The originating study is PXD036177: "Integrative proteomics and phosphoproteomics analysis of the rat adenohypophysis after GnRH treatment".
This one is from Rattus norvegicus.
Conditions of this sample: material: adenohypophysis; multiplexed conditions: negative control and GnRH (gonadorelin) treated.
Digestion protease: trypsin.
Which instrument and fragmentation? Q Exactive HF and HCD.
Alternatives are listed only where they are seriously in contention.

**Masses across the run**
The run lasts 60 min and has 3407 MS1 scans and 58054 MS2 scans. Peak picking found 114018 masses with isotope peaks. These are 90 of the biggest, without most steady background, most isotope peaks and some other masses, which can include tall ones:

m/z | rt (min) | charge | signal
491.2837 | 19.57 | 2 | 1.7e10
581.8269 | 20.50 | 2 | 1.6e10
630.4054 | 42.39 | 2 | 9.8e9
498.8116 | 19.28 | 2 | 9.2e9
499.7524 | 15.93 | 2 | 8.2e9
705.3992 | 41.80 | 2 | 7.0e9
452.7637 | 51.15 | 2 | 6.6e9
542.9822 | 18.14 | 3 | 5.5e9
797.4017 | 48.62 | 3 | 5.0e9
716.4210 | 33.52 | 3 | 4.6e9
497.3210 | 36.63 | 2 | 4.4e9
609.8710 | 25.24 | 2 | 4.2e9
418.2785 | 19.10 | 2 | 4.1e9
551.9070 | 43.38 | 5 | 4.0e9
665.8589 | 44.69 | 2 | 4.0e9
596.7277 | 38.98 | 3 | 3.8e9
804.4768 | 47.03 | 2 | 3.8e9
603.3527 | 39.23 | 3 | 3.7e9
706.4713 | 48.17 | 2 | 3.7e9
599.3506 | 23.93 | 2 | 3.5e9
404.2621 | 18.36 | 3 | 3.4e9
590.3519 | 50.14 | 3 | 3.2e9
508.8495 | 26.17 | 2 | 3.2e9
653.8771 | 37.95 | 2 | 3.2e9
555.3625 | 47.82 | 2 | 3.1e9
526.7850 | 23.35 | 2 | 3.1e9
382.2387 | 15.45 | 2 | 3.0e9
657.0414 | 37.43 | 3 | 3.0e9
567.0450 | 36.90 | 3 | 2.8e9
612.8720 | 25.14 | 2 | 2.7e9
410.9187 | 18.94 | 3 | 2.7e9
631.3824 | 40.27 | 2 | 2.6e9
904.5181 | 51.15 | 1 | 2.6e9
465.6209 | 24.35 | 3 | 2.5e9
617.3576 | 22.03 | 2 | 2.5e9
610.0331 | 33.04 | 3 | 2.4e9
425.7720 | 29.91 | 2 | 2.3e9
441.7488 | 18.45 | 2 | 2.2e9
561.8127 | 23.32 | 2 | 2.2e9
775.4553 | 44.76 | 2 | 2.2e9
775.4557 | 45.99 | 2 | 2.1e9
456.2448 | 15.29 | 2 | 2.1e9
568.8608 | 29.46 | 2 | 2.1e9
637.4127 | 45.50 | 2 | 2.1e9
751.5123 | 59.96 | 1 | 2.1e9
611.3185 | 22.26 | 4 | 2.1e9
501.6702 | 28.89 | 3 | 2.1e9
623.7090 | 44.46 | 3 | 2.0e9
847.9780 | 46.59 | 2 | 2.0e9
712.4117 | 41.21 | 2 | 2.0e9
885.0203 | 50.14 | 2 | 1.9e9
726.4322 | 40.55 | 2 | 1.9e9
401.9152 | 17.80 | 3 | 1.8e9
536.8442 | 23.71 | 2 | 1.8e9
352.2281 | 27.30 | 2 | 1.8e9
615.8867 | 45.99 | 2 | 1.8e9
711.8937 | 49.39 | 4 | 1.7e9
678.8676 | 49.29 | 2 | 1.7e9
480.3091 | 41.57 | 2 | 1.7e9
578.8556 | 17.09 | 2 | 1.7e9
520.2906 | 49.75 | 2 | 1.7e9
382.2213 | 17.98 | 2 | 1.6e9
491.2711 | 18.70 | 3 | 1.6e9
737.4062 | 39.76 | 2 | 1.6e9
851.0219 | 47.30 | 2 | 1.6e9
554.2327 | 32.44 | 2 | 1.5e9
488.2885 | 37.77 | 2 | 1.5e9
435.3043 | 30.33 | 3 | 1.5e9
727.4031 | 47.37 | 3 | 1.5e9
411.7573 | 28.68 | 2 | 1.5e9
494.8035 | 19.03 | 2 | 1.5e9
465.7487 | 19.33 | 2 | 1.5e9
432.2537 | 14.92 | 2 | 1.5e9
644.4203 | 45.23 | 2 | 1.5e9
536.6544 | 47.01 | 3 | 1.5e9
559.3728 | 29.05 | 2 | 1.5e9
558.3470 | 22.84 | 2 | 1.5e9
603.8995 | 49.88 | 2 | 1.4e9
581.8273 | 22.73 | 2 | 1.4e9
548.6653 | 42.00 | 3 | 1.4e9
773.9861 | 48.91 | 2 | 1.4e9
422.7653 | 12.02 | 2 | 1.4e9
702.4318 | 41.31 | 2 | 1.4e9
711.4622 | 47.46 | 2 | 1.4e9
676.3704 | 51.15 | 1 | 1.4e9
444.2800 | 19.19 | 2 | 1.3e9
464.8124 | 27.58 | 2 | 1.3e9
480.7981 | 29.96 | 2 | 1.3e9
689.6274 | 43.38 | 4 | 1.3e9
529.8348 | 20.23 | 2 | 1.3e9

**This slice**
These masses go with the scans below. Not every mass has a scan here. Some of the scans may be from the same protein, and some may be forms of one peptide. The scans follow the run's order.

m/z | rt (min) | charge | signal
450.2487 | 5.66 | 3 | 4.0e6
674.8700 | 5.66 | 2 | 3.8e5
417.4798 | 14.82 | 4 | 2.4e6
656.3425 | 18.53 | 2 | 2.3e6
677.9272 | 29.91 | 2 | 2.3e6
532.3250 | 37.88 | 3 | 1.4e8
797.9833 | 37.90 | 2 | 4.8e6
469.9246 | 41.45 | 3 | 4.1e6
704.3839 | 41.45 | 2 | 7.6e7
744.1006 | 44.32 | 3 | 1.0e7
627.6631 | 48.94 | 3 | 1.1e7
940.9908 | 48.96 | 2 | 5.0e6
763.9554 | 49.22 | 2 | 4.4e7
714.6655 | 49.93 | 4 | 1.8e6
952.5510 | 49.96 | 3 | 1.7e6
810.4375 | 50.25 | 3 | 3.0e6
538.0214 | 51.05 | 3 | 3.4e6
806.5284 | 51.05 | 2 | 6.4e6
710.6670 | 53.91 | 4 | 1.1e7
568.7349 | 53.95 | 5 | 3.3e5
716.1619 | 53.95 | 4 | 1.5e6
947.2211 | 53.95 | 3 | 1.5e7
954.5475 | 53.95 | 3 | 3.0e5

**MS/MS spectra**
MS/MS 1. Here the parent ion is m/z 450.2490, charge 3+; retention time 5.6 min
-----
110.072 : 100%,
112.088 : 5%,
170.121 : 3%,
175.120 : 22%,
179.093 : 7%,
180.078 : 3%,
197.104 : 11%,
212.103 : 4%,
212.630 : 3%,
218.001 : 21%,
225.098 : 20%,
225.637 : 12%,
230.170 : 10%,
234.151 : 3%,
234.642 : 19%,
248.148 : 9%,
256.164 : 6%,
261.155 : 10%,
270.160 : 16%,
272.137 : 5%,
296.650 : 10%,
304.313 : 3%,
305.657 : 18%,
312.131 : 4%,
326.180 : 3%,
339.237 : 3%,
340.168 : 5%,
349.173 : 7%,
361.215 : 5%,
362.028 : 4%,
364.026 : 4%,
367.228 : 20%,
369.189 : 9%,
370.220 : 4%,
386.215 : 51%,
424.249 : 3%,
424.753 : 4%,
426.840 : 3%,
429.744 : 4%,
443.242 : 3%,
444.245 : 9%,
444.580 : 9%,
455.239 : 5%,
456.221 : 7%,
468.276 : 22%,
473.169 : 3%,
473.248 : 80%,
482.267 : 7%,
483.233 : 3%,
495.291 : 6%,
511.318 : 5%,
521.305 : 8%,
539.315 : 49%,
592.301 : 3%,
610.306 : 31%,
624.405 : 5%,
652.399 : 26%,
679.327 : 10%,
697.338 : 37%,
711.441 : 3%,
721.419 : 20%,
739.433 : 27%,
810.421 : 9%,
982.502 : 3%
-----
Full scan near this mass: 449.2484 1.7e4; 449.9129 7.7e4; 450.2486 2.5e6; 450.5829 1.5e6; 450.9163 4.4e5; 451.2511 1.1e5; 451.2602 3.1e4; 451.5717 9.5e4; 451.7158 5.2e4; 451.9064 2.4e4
Rank 1: (+229.16)-HTALSHSPNR (very strong)
From: FRAS1 related extracellular matrix 2 (Frem2, D3ZG74)
Fragment matches:
| m/z | ion |
|---|---|
| 110.072 | imm H |
| 112.088 | imm R-NH3 |
| 175.120 | y1+ |
| 197.104 | int SH-CO |
| 212.103 | int PN |
| 225.098 | int SH |
| 225.637 | b2-H2O++ |
| 230.170 | intact tag |
| 234.642 | b2++ |
| 261.155 | b3-H2O++ |
| 270.160 | b3++ |
| 272.137 | y2-NH3+ |
| 296.650 | y5-H2O++ |
| 305.657 | y5++ |
| 312.131 | int SHS |
| 339.237 | a1+ |
| 340.168 | y6-H2O++ |
| 349.173 | y6++ |
| 361.215 | b5-H2O++ |
| 367.228 | b1+ |
| 369.189 | y3-NH3+ |
| 370.220 | b5++ |
| 386.215 | y3+ |
| 429.744 | b6-H2O++ |
| 444.245 | parent-H2O+++ |
| 444.580 | parent-H2O+++ iso1 |
| 455.239 | y4-H2O+ |
| 456.221 | y4-NH3+ |
| 468.276 | b2+ |
| 473.248 | y4+ |
| 482.267 | b7++ |
| 511.318 | a3+ |
| 521.305 | b3-H2O+ |
| 539.315 | b3+ |
| 592.301 | y5-H2O+ |
| 610.306 | y5+ |
| 624.405 | a4+ |
| 652.399 | b4+ |
| 679.327 | y6-H2O+ |
| 697.338 | y6+ |
| 711.441 | a5+ |
| 721.419 | b5-H2O+ |
| 739.433 | b5+ |
| 810.421 | y7+ |
| 982.502 | y9+ |

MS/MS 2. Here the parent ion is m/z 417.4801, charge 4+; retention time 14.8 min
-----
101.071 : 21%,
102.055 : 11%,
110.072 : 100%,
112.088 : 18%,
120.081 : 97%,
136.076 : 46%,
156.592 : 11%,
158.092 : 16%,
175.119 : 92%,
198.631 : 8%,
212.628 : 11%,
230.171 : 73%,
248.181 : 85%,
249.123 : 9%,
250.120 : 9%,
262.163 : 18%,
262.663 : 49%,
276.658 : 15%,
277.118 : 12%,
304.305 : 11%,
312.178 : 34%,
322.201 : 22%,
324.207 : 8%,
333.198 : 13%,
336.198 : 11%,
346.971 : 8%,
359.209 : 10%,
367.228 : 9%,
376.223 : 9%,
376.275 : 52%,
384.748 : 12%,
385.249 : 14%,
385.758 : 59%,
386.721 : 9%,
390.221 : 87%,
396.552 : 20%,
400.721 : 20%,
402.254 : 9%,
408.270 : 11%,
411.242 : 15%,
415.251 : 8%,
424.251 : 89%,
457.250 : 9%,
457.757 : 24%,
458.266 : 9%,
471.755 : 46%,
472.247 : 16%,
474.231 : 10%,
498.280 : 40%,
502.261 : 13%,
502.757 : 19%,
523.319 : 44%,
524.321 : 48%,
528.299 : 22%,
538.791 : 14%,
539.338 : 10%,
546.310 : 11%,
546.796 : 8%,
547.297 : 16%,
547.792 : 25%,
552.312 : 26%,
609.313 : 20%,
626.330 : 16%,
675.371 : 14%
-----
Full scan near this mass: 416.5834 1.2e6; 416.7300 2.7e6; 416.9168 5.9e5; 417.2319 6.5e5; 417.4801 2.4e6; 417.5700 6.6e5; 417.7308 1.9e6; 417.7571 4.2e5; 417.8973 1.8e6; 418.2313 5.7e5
Rank 1: (+229.16)-QGHINYVQSVHR (very strong)
From: FRAS1 related extracellular matrix 2 (Frem2, D3ZG74)
Fragment matches:
| m/z | ion |
|---|---|
| 101.071 | imm Q |
| 110.072 | imm H |
| 112.088 | imm R-NH3 |
| 136.076 | imm Y |
| 156.592 | y2++ |
| 158.092 | y1-NH3+ |
| 175.119 | y1+ |
| 230.171 | intact tag |
| 276.658 | b3++ |
| 312.178 | y2+ |
| 333.198 | b4++ |
| 390.221 | b5++ |
| 411.242 | y3+ |
| 415.251 | b2+ |
| 471.755 | b6++ |
| 498.280 | y4+ |
| 524.321 | a3+ |
| 552.312 | b3+ |
| 609.313 | y5-NH3+ |
| 626.330 | y5+ |

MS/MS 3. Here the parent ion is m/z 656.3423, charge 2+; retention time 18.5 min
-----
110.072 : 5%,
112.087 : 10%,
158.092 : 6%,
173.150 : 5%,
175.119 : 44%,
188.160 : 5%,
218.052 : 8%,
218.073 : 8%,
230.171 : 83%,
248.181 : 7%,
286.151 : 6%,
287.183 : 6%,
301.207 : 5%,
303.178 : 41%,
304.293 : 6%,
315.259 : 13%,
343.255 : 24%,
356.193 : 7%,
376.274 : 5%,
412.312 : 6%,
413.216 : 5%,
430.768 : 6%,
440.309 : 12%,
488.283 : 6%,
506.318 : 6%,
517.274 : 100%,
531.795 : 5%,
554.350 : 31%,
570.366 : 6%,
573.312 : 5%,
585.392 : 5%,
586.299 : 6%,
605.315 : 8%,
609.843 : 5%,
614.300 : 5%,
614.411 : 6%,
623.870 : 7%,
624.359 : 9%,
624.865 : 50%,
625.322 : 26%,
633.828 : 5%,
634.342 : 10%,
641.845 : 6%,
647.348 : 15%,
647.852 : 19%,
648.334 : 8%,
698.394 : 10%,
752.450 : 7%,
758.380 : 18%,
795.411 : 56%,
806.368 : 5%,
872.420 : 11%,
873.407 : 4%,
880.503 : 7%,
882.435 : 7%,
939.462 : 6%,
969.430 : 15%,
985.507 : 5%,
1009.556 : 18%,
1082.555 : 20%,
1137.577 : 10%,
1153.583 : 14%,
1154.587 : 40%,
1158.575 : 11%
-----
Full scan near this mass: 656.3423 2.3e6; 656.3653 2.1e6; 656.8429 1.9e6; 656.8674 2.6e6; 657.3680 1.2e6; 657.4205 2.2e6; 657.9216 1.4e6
Rank 1: (+229.16)-IYSSN(+0.98)SGPTR (very strong)
From: Phosphatidylinositol 3,4,5-trisphosphate 3-phosphatase and dual-specificity protein phosphatase PTEN (Pten, O54857)
Fragment matches:
| m/z | ion |
|---|---|
| 112.087 | imm R-NH3 |
| 158.092 | y1-NH3+ |
| 175.119 | y1+ |
| 230.171 | intact tag |
| 315.259 | a1+ |
| 343.255 | b1+ |
| 356.193 | y3-NH3+ |
| 413.216 | y4-NH3+ |
| 506.318 | b2+ |
| 517.274 | y5+ |
| 795.411 | b5+ |
| 806.368 | y8+ |
| 882.435 | b6+ |
| 939.462 | b7+ |
| 969.430 | y9+ |

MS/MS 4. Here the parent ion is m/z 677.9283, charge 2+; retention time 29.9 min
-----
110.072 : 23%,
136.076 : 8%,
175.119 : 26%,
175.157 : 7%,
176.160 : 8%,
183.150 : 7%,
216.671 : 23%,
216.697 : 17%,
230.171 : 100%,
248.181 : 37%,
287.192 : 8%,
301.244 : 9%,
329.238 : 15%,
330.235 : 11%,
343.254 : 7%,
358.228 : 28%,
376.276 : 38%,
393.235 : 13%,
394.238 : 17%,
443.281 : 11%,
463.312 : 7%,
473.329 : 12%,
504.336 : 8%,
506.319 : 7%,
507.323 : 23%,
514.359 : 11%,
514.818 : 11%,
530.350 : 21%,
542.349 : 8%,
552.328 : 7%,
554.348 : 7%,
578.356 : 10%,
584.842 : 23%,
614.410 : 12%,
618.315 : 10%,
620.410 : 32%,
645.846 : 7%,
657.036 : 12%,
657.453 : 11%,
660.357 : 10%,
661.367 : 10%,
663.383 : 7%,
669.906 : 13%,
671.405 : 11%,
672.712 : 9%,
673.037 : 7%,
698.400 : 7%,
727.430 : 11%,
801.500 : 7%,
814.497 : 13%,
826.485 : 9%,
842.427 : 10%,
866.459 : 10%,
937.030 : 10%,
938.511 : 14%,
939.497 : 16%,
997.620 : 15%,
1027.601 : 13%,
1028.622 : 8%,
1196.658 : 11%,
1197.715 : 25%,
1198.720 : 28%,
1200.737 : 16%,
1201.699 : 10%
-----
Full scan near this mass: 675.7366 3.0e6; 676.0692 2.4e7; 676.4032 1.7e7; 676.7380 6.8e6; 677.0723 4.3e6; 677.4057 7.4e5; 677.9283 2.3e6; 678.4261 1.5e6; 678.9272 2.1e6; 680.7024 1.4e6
Rank 1: (+229.16)-GAPVGSPALK(+229.16) (strong)
From: FRAS1 related extracellular matrix 2 (Frem2, D3ZG74)
Fragment matches:
| m/z | ion |
|---|---|
| 230.171 | intact tag |
| 287.192 | b1+ |
| 330.235 | a2+ |
| 358.228 | b2+ |
| 376.276 | y1+ |
| 554.348 | b4+ |
| 657.453 | y4+ |
| 698.400 | b6+ |
| 801.500 | y6+ |
| 997.620 | y8+ |
Another precursor seems to contribute: (+229.16)-VNVGQVGPK(+229.16) (2+, m/z 678.43): b2+ 443.281, y2+ 473.329, y3+ 530.350, b3+ 542.349, b5+ 727.430, y6+ 814.497, y8+ 1027.601

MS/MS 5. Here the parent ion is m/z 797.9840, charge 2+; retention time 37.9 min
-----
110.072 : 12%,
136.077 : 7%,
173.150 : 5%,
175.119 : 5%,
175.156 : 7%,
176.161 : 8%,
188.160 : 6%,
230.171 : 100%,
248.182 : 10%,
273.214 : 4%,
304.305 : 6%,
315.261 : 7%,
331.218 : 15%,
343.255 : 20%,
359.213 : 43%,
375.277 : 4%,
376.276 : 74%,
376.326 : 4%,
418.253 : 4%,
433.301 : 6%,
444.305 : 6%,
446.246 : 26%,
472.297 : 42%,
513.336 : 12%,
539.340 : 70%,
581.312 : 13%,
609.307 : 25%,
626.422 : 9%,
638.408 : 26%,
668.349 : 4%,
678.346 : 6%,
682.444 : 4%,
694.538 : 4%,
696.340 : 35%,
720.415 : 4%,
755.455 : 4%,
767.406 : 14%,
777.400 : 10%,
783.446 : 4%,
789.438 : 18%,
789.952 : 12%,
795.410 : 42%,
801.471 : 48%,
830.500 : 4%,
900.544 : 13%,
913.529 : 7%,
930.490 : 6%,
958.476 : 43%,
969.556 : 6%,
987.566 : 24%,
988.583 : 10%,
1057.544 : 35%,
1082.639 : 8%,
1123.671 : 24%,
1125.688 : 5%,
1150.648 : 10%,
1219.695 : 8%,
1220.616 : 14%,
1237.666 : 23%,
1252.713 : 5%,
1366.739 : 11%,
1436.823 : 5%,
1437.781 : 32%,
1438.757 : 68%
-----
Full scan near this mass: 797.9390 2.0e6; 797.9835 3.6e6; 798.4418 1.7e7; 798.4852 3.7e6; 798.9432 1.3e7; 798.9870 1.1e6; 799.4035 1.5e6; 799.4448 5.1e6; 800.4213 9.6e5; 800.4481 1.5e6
Rank 1: (+229.16)-LEPLGTELHK(+229.16) (very strong)
From: Apolipoprotein A-I (Apoa1, P04639)
Fragment matches:
| m/z | ion |
|---|---|
| 110.072 | imm H |
| 230.171 | intact tag |
| 315.261 | a1+ |
| 343.255 | b1+ |
| 376.276 | y1+ |
| 444.305 | a2+ |
| 472.297 | b2+ |
| 513.336 | y2+ |
| 626.422 | y3+ |
| 682.444 | b4+ |
| 755.455 | y4+ |
| 913.529 | y6+ |
| 969.556 | b7+ |
| 1082.639 | b8+ |
| 1123.671 | y8+ |
| 1219.695 | b9+ |
| 1252.713 | y9+ |
Another precursor seems to contribute: (+229.16)-ESYSVYVYK(+229.16) (2+, m/z 798.44): b2+ 446.246, y2+ 539.340, b3+ 609.307, y3+ 638.408, b4+ 696.340, b5+ 795.410, y4+ 801.471, y5+ 900.544, b6+ 958.476, b7+ 1057.544, b8+ 1220.616, y8+ 1237.666

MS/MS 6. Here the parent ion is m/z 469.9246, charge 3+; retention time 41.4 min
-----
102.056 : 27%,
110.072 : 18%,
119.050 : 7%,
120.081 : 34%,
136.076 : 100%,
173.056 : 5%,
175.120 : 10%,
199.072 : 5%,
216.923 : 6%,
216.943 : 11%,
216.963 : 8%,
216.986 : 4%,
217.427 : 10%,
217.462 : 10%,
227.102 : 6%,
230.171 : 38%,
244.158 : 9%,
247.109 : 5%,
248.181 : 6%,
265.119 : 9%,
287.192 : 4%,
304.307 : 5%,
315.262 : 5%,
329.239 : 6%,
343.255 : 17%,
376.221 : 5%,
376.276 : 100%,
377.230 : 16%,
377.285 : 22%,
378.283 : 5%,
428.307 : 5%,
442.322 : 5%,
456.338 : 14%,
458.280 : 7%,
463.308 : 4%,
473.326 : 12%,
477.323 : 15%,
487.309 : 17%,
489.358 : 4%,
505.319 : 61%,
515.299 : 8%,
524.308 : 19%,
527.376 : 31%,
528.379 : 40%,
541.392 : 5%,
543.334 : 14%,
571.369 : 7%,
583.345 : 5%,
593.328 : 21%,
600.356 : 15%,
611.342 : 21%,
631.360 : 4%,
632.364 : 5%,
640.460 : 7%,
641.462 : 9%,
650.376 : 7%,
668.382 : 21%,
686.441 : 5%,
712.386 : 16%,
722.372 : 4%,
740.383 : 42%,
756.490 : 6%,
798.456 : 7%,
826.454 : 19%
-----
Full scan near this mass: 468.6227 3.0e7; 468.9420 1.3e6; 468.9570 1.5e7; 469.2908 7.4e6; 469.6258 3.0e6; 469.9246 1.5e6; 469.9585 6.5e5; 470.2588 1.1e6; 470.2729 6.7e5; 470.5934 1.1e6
Rank 1: (+229.16)-FFSEYEK(+229.16) (strong)
From: Calcium binding protein 39 (Cab39, A0A0G2JZH0)
Fragment matches:
| m/z | ion |
|---|---|
| 102.056 | imm E |
| 120.081 | imm F |
| 136.076 | imm Y |
| 230.171 | intact tag |
| 244.158 | y2-H2O++ |
| 376.276 | y1+ |
| 487.309 | y2-H2O+ |
| 505.319 | y2+ |
| 524.308 | b2+ |
| 583.345 | a3+ |
| 593.328 | b3-H2O+ |
| 611.342 | b3+ |
| 650.376 | y3-H2O+ |
| 668.382 | y3+ |
| 712.386 | a4+ |
| 722.372 | b4-H2O+ |
| 740.383 | b4+ |

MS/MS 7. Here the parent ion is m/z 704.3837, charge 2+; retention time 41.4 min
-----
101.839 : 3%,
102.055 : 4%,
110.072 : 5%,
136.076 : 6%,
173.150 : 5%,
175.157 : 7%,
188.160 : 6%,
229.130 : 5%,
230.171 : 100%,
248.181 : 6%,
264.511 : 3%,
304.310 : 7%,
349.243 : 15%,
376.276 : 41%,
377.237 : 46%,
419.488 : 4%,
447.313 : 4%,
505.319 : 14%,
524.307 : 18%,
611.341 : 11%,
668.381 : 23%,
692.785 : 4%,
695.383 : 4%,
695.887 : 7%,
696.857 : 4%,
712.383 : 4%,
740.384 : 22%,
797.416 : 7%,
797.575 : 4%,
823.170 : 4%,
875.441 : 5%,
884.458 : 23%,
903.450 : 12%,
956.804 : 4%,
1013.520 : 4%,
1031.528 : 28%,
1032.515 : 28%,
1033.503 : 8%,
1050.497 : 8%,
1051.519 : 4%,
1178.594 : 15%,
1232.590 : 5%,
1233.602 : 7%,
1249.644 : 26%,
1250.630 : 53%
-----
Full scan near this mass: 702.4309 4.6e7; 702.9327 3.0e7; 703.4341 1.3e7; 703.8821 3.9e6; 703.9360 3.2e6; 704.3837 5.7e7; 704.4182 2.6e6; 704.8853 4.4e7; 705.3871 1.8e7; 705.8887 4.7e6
Same neutral mass as scan 6, in a different charge state and at about the same time. The peaks in common include that scan's b2+, b3+, b4+, y1+, y2+ and y3+.
Rank 1: (+229.16)-FFSEYEK(+229.16) (very strong)
From: Calcium binding protein 39 (Cab39, A0A0G2JZH0)
Fragment matches:
| m/z | ion |
|---|---|
| 102.055 | imm E |
| 136.076 | imm Y |
| 230.171 | intact tag |
| 349.243 | a1+ |
| 376.276 | y1+ |
| 377.237 | b1+ |
| 505.319 | y2+ |
| 524.307 | b2+ |
| 611.341 | b3+ |
| 668.381 | y3+ |
| 695.383 | parent-H2O++ |
| 695.887 | parent-H2O++ iso1 |
| 712.383 | a4+ |
| 740.384 | b4+ |
| 797.416 | y4+ |
| 884.458 | y5+ |
| 903.450 | b5+ |
| 1013.520 | y6-H2O+ |
| 1031.528 | y6+ |

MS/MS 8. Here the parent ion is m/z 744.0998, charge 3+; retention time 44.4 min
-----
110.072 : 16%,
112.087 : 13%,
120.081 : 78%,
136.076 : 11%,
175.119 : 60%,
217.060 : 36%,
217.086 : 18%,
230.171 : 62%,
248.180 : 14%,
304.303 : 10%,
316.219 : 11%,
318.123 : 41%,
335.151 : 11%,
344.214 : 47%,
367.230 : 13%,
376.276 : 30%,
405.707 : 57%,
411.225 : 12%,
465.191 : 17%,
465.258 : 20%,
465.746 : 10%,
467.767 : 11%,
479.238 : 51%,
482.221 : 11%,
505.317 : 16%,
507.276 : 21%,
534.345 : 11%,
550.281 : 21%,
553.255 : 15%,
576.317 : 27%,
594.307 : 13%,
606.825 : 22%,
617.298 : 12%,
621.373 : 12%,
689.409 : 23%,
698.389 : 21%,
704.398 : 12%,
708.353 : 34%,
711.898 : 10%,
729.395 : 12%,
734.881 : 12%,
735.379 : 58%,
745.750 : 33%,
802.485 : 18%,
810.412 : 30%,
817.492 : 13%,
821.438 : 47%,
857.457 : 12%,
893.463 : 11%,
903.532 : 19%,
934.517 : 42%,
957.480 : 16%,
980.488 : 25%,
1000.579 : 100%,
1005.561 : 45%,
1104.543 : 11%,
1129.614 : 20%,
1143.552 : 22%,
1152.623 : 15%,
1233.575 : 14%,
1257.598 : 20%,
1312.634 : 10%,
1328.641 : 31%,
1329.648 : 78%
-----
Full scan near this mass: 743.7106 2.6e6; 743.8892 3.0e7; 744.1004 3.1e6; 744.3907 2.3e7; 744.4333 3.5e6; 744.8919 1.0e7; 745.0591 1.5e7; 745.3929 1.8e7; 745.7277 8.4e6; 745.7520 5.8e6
Rank 1: no confident match
Seems to contain ions of: (+229.16)-NYSNLLAFC(+57.02)R (2+, m/z 743.89): y1+ 175.119, y2+ 335.151, y3+ 482.221, b2+ 507.276, y4+ 553.255, b3+ 594.307, b4+ 708.353, b5+ 821.438, y7+ 893.463, b6+ 934.517, b7+ 1005.561, b8+ 1152.623

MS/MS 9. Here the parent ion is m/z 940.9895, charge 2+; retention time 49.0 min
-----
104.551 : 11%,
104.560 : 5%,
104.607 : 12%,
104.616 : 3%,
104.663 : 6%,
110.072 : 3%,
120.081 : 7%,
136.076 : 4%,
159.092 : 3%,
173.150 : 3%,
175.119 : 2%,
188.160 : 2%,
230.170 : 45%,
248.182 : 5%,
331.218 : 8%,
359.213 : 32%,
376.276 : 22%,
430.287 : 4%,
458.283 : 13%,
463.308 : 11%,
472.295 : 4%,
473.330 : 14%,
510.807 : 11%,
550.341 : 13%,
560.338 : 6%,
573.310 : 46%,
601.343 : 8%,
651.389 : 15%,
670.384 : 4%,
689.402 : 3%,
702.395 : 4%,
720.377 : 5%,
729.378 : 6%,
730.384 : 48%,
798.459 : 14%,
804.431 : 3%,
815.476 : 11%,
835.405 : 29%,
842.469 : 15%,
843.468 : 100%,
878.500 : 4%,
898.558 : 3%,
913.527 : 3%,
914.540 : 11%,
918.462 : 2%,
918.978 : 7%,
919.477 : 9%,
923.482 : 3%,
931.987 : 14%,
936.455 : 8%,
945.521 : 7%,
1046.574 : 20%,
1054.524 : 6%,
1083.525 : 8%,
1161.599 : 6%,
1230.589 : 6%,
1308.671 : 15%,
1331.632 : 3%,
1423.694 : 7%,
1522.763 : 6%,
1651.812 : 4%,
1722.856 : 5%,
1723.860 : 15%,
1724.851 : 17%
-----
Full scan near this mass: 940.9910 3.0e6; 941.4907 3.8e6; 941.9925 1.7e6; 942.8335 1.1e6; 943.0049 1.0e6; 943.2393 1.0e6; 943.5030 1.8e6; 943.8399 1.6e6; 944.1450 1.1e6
Rank 1: (+229.16)-EVDFDTFFTSSK(+229.16) (very strong)
From: FRAS1 related extracellular matrix 2 (Frem2, D3ZG74)
Fragment matches:
| m/z | ion |
|---|---|
| 120.081 | imm F |
| 230.170 | intact tag |
| 331.218 | a1+ |
| 359.213 | b1+ |
| 376.276 | y1+ |
| 430.287 | a2+ |
| 458.283 | b2+ |
| 463.308 | y2+ |
| 550.341 | y3+ |
| 573.310 | b3+ |
| 651.389 | y4+ |
| 720.377 | b4+ |
| 798.459 | y5+ |
| 835.405 | b5+ |
| 931.987 | parent-H2O++ |
| 936.455 | b6+ |
| 945.521 | y6+ |
| 1046.574 | y7+ |
| 1083.525 | b7+ |
| 1161.599 | y8+ |
| 1230.589 | b8+ |
| 1308.671 | y9+ |
| 1331.632 | b9+ |
| 1423.694 | y10+ |
| 1522.763 | y11+ |

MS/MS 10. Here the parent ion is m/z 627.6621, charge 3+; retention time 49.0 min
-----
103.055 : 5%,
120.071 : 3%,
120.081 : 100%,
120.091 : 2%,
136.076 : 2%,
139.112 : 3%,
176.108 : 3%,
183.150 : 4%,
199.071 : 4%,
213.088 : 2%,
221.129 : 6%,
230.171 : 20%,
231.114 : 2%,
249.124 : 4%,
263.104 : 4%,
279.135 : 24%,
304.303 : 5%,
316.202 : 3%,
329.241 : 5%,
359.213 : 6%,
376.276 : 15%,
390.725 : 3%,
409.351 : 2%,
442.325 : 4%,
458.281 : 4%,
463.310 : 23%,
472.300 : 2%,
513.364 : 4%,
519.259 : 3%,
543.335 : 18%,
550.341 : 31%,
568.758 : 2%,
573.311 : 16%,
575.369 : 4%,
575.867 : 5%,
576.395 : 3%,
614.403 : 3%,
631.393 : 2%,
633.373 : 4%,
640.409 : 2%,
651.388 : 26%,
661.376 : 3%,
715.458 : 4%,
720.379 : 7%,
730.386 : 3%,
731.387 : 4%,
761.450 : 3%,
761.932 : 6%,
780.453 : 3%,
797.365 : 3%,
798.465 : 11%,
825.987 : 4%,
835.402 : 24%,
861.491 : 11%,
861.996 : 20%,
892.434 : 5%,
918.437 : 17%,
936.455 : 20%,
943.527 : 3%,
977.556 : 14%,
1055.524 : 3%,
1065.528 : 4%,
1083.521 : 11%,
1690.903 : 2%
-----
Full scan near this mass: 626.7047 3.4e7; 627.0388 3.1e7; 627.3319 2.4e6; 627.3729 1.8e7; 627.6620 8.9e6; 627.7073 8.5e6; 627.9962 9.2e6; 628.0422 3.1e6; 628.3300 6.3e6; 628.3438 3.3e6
The same neutral mass as scan 9, in a different charge state and at about the same time. Recurring here: that scan's b5+, b6+, b7+, y1+, y2+, y3+, y4+ and y5+.
Rank 1: (+229.16)-EVDFDTFFTSSK(+229.16) (very strong)
From: FRAS1 related extracellular matrix 2 (Frem2, D3ZG74)
Fragment matches:
| m/z | ion |
|---|---|
| 120.081 | imm F |
| 221.129 | int TF-CO |
| 230.171 | intact tag |
| 231.114 | int TF-H2O |
| 249.124 | int TF |
| 263.104 | int DF |
| 359.213 | b1+ |
| 376.276 | y1+ |
| 390.725 | y5-H2O++ |
| 458.281 | b2+ |
| 463.310 | y2+ |
| 550.341 | y3+ |
| 573.311 | b3+ |
| 633.373 | y4-H2O+ |
| 651.388 | y4+ |
| 720.379 | b4+ |
| 780.453 | y5-H2O+ |
| 798.465 | y5+ |
| 835.402 | b5+ |
| 918.437 | b6-H2O+ |
| 936.455 | b6+ |
| 1055.524 | a7+ |
| 1083.521 | b7+ |

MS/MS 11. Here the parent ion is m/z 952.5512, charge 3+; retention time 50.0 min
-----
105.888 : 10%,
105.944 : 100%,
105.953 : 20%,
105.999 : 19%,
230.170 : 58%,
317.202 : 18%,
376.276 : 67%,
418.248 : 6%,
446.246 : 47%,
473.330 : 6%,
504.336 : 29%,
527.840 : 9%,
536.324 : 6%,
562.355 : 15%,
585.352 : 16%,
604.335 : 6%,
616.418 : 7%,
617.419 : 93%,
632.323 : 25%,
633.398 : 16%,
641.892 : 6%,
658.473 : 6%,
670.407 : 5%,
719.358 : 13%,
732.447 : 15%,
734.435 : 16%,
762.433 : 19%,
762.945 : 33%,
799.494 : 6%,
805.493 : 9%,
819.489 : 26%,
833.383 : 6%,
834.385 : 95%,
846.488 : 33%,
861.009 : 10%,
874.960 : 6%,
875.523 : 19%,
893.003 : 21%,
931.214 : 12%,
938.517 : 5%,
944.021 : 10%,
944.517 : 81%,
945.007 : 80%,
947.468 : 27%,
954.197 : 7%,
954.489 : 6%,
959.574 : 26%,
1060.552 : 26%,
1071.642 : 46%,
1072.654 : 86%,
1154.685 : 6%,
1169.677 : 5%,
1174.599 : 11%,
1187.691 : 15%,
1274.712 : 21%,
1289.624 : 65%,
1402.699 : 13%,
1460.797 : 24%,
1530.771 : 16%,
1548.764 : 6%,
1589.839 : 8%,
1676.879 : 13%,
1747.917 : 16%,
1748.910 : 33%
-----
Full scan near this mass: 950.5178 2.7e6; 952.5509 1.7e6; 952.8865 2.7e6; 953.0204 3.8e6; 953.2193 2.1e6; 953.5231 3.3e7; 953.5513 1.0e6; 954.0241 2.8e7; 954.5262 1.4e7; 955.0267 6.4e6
Rank 1: (+229.16)-AK(+229.16)PALDDLGQGLM(+15.99)PVLEAWK(+229.16) (very strong)
From: Apolipoprotein A-I (Apoa1, P04639)
Fragment matches:
| m/z | ion |
|---|---|
| 230.170 | intact tag |
| 317.202 | y3++ |
| 376.276 | y1+ |
| 527.840 | b6++ |
| 536.324 | y7++ |
| 562.355 | y2+ |
| 585.352 | b7++ |
| 633.398 | y3+ |
| 641.892 | b8++ |
| 658.473 | b2+ |
| 670.407 | b9++ |
| 734.435 | b10++ |
| 762.433 | y4+ |
| 762.945 | b11++ |
| 819.489 | b12++ |
| 875.523 | y5+ |
| 893.003 | b13++ |
| 931.214 | parent-CH4SO+++ |
| 1071.642 | y7+ |
| 1154.685 | y8-CH4SO+ |
| 1169.677 | b7+ |
Another precursor seems to contribute: (+229.16)-SEWSDLLNDLQK(+229.16) (2+, m/z 953.52): b2+ 446.246, y2+ 504.336, y3+ 617.419, b3+ 632.323, b4+ 719.358, y4+ 732.447, b5+ 834.385, y5+ 846.488, b6+ 947.468, y6+ 959.574, b7+ 1060.552, y7+ 1072.654, b8+ 1174.599, y8+ 1187.691, y9+ 1274.712, b9+ 1289.624, y10+ 1460.797, b11+ 1530.771, y11+ 1589.839

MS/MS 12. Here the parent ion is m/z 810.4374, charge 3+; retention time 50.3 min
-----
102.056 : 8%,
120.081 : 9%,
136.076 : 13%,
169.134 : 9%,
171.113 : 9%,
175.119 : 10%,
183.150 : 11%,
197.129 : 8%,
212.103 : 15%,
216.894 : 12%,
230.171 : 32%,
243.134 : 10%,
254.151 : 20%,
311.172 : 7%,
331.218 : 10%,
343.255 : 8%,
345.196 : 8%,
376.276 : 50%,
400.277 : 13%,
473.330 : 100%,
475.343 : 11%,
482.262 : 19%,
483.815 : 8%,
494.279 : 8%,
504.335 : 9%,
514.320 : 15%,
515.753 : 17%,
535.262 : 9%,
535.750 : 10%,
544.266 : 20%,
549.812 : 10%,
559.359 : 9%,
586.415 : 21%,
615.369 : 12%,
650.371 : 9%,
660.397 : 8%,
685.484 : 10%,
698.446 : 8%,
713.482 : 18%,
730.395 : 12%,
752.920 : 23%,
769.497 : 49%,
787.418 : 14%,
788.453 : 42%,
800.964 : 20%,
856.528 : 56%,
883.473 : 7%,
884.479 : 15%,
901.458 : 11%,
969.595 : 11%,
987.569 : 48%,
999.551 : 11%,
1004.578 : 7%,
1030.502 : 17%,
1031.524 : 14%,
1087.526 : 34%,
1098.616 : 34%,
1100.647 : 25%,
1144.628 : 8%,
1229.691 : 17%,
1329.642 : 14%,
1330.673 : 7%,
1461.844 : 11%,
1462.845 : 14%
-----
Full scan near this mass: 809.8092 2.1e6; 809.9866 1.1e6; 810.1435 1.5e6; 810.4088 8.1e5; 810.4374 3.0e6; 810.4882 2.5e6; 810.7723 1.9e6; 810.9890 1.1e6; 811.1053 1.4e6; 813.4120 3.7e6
Rank 1: (+229.16)-AVNTN(+0.98)GNEGLELMSPIVTIAR (very strong)
From: FRAS1 related extracellular matrix 2 (Frem2, D3ZG74)
Fragment matches:
| m/z | ion |
|---|---|
| 102.056 | imm E |
| 175.119 | y1+ |
| 230.171 | intact tag |
| 400.277 | b2+ |
| 514.320 | b3+ |
| 559.359 | y5+ |
| 615.369 | b4+ |
| 730.395 | b5+ |
| 769.497 | y7+ |
| 787.418 | b6+ |
| 856.528 | y8+ |
| 901.458 | b7+ |
| 987.569 | y9+ |
| 1030.502 | b8+ |
| 1087.526 | b9+ |
| 1100.647 | y10+ |
| 1229.691 | y11+ |
| 1329.642 | b11+ |

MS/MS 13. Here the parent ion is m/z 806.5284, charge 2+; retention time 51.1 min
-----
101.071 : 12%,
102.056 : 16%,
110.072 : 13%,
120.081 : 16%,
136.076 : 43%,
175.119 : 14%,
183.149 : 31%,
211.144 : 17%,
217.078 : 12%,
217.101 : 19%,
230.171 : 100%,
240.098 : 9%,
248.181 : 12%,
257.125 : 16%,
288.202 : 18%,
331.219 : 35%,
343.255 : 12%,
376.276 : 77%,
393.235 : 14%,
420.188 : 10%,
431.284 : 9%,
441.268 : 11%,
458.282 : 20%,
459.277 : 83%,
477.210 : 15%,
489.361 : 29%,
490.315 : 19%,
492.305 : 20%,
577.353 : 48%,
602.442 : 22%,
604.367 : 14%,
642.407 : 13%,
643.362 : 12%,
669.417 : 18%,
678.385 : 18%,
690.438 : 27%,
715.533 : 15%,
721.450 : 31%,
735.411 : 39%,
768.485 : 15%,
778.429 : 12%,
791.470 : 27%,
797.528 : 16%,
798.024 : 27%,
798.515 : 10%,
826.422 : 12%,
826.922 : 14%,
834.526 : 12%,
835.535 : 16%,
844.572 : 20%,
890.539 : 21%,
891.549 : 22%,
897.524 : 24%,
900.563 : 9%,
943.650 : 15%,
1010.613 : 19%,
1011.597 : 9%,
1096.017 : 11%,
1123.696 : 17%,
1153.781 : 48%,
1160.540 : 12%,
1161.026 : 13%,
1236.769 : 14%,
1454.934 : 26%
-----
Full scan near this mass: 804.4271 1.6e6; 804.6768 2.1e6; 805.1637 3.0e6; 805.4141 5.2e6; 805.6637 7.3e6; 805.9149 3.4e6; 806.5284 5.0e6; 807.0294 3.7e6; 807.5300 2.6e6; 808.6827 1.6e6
Rank 1: (+229.16)-TQPIVEILLK(+229.16) (very strong)
From: a variant or close relative of Calcium binding protein 39 (Cab39, A0A0G2JZH0)
Fragment matches:
| m/z | ion |
|---|---|
| 101.071 | imm Q |
| 102.056 | imm E |
| 230.171 | intact tag |
| 331.219 | b1+ |
| 376.276 | y1+ |
| 431.284 | a2+ |
| 441.268 | b2-H2O+ |
| 459.277 | b2+ |
| 489.361 | y2+ |
| 602.442 | y3+ |
| 669.417 | b4+ |
| 715.533 | y4+ |
| 768.485 | b5+ |
| 797.528 | parent-H2O++ |
| 798.024 | parent-NH3++ |
| 844.572 | y5+ |
| 897.524 | b6+ |
| 943.650 | y6+ |
| 1010.613 | b7+ |
| 1123.696 | b8+ |
| 1153.781 | y8+ |
| 1236.769 | b9+ |

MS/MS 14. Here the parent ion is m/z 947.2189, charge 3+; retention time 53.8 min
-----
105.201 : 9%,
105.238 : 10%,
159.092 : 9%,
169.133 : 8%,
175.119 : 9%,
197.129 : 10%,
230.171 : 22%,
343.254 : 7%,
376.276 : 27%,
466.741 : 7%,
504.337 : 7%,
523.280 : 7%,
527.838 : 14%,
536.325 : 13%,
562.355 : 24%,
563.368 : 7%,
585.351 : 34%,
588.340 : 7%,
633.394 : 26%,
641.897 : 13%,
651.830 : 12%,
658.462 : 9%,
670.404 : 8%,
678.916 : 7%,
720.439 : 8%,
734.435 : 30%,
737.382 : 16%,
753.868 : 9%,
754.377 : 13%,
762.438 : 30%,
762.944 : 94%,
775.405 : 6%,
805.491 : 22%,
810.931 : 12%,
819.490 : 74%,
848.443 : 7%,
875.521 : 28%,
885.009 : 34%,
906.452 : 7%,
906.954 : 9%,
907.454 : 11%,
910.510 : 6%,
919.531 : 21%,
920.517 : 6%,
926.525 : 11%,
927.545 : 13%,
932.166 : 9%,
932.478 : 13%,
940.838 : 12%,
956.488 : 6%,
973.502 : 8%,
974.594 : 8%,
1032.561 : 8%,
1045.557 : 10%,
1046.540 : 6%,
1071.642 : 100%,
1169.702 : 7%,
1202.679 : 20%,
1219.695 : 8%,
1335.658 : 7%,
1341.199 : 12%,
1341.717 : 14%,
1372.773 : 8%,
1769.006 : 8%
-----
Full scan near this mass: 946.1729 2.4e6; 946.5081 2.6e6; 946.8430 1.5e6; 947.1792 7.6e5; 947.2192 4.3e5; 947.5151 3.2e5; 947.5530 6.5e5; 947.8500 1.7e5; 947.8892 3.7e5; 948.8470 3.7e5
Against scan 11, the neutral mass is about 16.00 Da lighter. The peaks in common include that scan's b12++, y1+, y2+, y3+, y4+, y5+, y7+ and y7++. Moved by the same mass, divided by the ion's charge: that scan's b13++ to 885.009.
Rank 1: (+229.16)-AK(+229.16)PALDDLGQGLMPVLEAWK(+229.16) (very strong)
From: Apolipoprotein A-I (Apoa1, P04639)
Fragment matches:
| m/z | ion |
|---|---|
| 159.092 | imm W |
| 169.133 | int PV-CO |
| 197.129 | int PV |
| 230.171 | intact tag |
| 376.276 | y1+ |
| 527.838 | b6++ |
| 536.325 | y7++ |
| 562.355 | y2+ |
| 585.351 | b7++ |
| 633.394 | y3+ |
| 641.897 | b8++ |
| 658.462 | b2+ |
| 670.404 | b9++ |
| 734.435 | b10++ |
| 762.438 | y4+ |
| 762.944 | b11++ |
| 819.490 | b12++ |
| 875.521 | y5+ |
| 885.009 | b13++ |
| 974.594 | y6+ |
| 1071.642 | y7+ |
| 1169.702 | b7+ |
| 1202.679 | y8+ |
| 1769.006 | b13+ |

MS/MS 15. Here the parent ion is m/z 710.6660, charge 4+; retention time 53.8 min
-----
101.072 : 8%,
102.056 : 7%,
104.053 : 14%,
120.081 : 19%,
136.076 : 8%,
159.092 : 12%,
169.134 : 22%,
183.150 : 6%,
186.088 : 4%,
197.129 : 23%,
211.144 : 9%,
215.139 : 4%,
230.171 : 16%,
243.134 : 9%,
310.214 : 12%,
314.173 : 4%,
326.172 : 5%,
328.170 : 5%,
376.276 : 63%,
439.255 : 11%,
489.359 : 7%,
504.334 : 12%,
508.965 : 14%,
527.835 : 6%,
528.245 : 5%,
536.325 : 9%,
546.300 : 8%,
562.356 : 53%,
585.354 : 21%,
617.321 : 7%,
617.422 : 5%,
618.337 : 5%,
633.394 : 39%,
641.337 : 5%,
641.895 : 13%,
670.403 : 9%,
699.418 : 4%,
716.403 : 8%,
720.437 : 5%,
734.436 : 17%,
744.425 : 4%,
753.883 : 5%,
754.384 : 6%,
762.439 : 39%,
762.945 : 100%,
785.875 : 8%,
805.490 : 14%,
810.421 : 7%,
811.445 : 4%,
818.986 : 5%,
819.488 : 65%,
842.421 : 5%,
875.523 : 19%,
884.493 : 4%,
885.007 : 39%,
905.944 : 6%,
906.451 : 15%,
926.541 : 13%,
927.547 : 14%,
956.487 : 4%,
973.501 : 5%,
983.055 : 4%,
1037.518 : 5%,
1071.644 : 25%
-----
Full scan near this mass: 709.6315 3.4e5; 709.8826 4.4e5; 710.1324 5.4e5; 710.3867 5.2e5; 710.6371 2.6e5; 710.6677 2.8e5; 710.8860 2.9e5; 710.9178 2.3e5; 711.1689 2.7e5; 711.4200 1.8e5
The same neutral mass as scan 14, at another charge and at about the same time. The peaks in common include that scan's b13++, y1+, y2+, y3+, y4+, y5+, y7+ and y7++.
Rank 1: (+229.16)-AK(+229.16)PALDDLGQGLMPVLEAWK(+229.16) (very strong)
From: Apolipoprotein A-I (Apoa1, P04639)
Fragment matches:
| m/z | ion |
|---|---|
| 101.072 | imm Q |
| 102.056 | imm E |
| 104.053 | imm M |
| 159.092 | imm W |
| 169.134 | int PV-CO |
| 186.088 | int GQ |
| 197.129 | int PV |
| 215.139 | int LE-CO |
| 230.171 | intact tag |
| 243.134 | int LE |
| 310.214 | int PVL |
| 314.173 | int LEA |
| 328.170 | int MPV |
| 376.276 | y1+ |
| 439.255 | int PVLE |
| 527.835 | b6++ |
| 536.325 | y7++ |
| 546.300 | y18++++ |
| 562.356 | y2+ |
| 585.354 | b7++ |
| 633.394 | y3+ |
| 641.895 | b8++ |
| 670.403 | b9++ |
| 734.436 | b10++ |
| 744.425 | y4-H2O+ |
| 762.439 | y4+ |
| 762.945 | b11++ |
| 819.488 | b12++ |
| 875.523 | y5+ |
| 884.493 | y14-H2O++ |
| 885.007 | b13++ |
| 1071.644 | y7+ |

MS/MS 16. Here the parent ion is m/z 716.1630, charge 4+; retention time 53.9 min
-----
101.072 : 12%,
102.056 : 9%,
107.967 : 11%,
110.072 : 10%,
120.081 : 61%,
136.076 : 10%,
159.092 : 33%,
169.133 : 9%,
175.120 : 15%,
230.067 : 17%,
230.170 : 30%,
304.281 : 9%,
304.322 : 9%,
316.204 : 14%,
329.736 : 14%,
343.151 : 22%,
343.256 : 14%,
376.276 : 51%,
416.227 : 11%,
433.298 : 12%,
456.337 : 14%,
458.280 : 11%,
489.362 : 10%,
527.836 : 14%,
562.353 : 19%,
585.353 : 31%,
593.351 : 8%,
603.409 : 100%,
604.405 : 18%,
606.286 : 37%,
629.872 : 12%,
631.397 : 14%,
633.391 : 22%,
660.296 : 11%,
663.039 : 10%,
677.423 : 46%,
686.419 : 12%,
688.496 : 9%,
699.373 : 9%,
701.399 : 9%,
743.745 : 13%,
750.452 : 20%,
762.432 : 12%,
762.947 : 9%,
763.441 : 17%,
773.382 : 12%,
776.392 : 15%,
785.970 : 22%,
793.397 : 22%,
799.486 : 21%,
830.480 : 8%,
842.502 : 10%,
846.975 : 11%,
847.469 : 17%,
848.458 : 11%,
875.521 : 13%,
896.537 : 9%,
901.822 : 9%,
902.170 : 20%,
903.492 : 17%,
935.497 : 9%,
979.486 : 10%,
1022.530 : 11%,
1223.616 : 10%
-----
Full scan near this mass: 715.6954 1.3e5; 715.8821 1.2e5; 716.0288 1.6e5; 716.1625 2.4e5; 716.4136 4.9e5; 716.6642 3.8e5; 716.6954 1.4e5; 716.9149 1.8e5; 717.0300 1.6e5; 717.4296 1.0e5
Rank 1: no peptide assigned

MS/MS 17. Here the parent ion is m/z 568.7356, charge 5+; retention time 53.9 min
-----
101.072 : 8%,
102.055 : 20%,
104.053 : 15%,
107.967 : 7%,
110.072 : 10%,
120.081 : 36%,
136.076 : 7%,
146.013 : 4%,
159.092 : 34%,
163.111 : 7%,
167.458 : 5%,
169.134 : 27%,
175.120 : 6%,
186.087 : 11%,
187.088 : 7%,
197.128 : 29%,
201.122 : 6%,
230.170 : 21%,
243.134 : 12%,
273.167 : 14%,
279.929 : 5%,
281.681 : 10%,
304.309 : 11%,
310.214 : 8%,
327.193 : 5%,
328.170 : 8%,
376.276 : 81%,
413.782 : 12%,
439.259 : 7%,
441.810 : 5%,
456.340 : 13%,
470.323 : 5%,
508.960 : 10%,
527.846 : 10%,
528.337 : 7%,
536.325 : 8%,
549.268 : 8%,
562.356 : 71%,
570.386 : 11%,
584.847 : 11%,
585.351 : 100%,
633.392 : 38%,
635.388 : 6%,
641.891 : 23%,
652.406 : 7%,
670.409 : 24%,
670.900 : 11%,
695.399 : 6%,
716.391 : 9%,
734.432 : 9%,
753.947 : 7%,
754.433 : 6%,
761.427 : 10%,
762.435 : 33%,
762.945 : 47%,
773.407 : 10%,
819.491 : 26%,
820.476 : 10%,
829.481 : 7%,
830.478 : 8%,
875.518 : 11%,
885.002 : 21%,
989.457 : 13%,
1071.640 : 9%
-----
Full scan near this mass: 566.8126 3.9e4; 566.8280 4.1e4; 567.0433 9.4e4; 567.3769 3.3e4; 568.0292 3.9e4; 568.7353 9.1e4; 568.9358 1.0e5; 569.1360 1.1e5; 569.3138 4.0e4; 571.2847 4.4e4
Same neutral mass as scan 15, in a different charge state and at about the same time. Recurring here: scan 15's b13++, y1+, y2+, y3+, y4+, y5+, y7+ and y7++.
Rank 1: (+229.16)-AK(+229.16)PALDDLGQGLMPVLEAWK(+229.16) (very strong)
From: Apolipoprotein A-I (Apoa1, P04639)
Fragment matches:
| m/z | ion |
|---|---|
| 101.072 | imm Q |
| 102.055 | imm E |
| 104.053 | imm M |
| 159.092 | imm W |
| 169.134 | int PV-CO |
| 186.087 | int GQ |
| 197.128 | int PV |
| 230.170 | intact tag |
| 243.134 | int LE |
| 273.167 | y2-NH3++ |
| 281.681 | y2++ |
| 310.214 | int PVL |
| 328.170 | int MPV |
| 376.276 | y1+ |
| 413.782 | b4++ |
| 470.323 | b5++ |
| 536.325 | y7++ |
| 562.356 | y2+ |
| 585.351 | b7++ |
| 633.392 | y3+ |
| 641.891 | b8++ |
| 670.409 | b9++ |
| 734.432 | b10++ |
| 754.433 | b11-NH3++ |
| 762.435 | y4+ |
| 762.945 | b11++ |
| 819.491 | b12++ |
| 875.518 | y5+ |
| 885.002 | b13++ |
| 1071.640 | y7+ |

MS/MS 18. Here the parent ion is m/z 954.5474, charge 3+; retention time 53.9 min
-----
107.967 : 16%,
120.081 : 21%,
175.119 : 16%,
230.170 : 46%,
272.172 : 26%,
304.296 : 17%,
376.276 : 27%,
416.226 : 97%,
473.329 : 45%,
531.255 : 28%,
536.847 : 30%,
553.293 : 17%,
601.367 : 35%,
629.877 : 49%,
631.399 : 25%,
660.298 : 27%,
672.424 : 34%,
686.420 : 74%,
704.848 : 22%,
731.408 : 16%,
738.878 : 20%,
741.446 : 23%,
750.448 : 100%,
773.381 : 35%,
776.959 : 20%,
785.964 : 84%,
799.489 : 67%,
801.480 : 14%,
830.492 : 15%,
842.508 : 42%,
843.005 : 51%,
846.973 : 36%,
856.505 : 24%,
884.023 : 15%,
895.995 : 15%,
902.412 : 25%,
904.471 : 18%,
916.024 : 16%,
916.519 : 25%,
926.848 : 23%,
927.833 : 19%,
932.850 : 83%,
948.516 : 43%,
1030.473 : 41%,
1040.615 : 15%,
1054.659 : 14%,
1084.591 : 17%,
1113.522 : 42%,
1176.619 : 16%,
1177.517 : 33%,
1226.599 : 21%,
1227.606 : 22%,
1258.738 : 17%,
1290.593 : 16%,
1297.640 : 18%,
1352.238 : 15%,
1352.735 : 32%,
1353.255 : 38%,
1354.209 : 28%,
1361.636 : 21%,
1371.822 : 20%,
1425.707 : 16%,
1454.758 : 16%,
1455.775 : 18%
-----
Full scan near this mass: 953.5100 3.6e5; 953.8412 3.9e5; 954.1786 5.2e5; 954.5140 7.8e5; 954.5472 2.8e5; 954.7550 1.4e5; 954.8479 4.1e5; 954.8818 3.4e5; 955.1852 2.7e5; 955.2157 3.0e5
Rank 1: (+229.16)-RPPGDIMFLLVQRFGELMRK(+229.16) (very weak) / (+229.16)-AK(+229.16)PALDDLGQGLMPVLEAWK(+229.16), carrying a sodium ion in place of a proton (+21.982 Da) at an undetermined site (very weak)
More than one sequence is compatible with the scan.
Fragment matches (best match):
| m/z | ion |
|---|---|
| 120.081 | imm F |
| 230.170 | intact tag |
| 376.276 | y1+ |
| 1352.735 | b10-NH3+ |

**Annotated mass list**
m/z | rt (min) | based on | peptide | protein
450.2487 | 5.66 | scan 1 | (+229.16)-HTALSHSPNR | Frem2
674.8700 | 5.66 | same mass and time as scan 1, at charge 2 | (+229.16)-HTALSHSPNR | Frem2
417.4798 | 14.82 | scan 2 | (+229.16)-QGHINYVQSVHR | Frem2
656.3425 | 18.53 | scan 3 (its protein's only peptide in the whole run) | (+229.16)-IYSSN(+0.98)SGPTR | Pten (rests on one peptide)
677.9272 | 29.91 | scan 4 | (+229.16)-GAPVGSPALK(+229.16) | Frem2
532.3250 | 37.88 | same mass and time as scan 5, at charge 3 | (+229.16)-LEPLGTELHK(+229.16) | Apoa1
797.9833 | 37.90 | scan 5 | (+229.16)-LEPLGTELHK(+229.16) | Apoa1
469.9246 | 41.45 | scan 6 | (+229.16)-FFSEYEK(+229.16) | Cab39
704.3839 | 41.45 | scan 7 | (+229.16)-FFSEYEK(+229.16) | Cab39
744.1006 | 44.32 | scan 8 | unlabelled | -
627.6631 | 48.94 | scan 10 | (+229.16)-EVDFDTFFTSSK(+229.16) | Frem2
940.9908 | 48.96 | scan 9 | (+229.16)-EVDFDTFFTSSK(+229.16) | Frem2
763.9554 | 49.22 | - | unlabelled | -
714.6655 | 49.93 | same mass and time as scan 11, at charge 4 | (+229.16)-AK(+229.16)PALDDLGQGLM(+15.99)PVLEAWK(+229.16) | Apoa1
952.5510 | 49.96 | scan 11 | (+229.16)-AK(+229.16)PALDDLGQGLM(+15.99)PVLEAWK(+229.16) | Apoa1
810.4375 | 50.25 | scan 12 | (+229.16)-AVNTN(+0.98)GNEGLELMSPIVTIAR | Frem2
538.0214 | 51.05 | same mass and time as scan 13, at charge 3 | (+229.16)-TQPIVEILLK(+229.16) | a variant or close relative of Cab39
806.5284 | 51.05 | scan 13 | (+229.16)-TQPIVEILLK(+229.16) | a variant or close relative of Cab39
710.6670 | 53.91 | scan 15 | (+229.16)-AK(+229.16)PALDDLGQGLMPVLEAWK(+229.16) | Apoa1
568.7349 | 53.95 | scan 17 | (+229.16)-AK(+229.16)PALDDLGQGLMPVLEAWK(+229.16) | Apoa1
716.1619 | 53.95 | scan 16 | unlabelled | -
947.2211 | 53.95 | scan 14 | (+229.16)-AK(+229.16)PALDDLGQGLMPVLEAWK(+229.16) | Apoa1
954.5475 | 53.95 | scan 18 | (+229.16)-RPPGDIMFLLVQRFGELMRK(+229.16) (only a guess) | -

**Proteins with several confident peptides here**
- Scans 1, 2, 4, 9, 10 and 12: 5 peptides of FRAS1 related extracellular matrix 2 (Frem2, D3ZG74). These scans cover residues 325-334, 347-356, 1196-1207, 2505-2516 and 2537-2557 of its 3224 residues.
- Scans 5, 11, 14, 15 and 17: 2 peptides of Apolipoprotein A-I (Apoa1, P04639). These scans cover residues 142-151 and 224-243 of its 259 residues.
- Scans 6, 7 and 13: 2 peptides of Calcium binding protein 39 (Cab39, A0A0G2JZH0) or of its close relatives.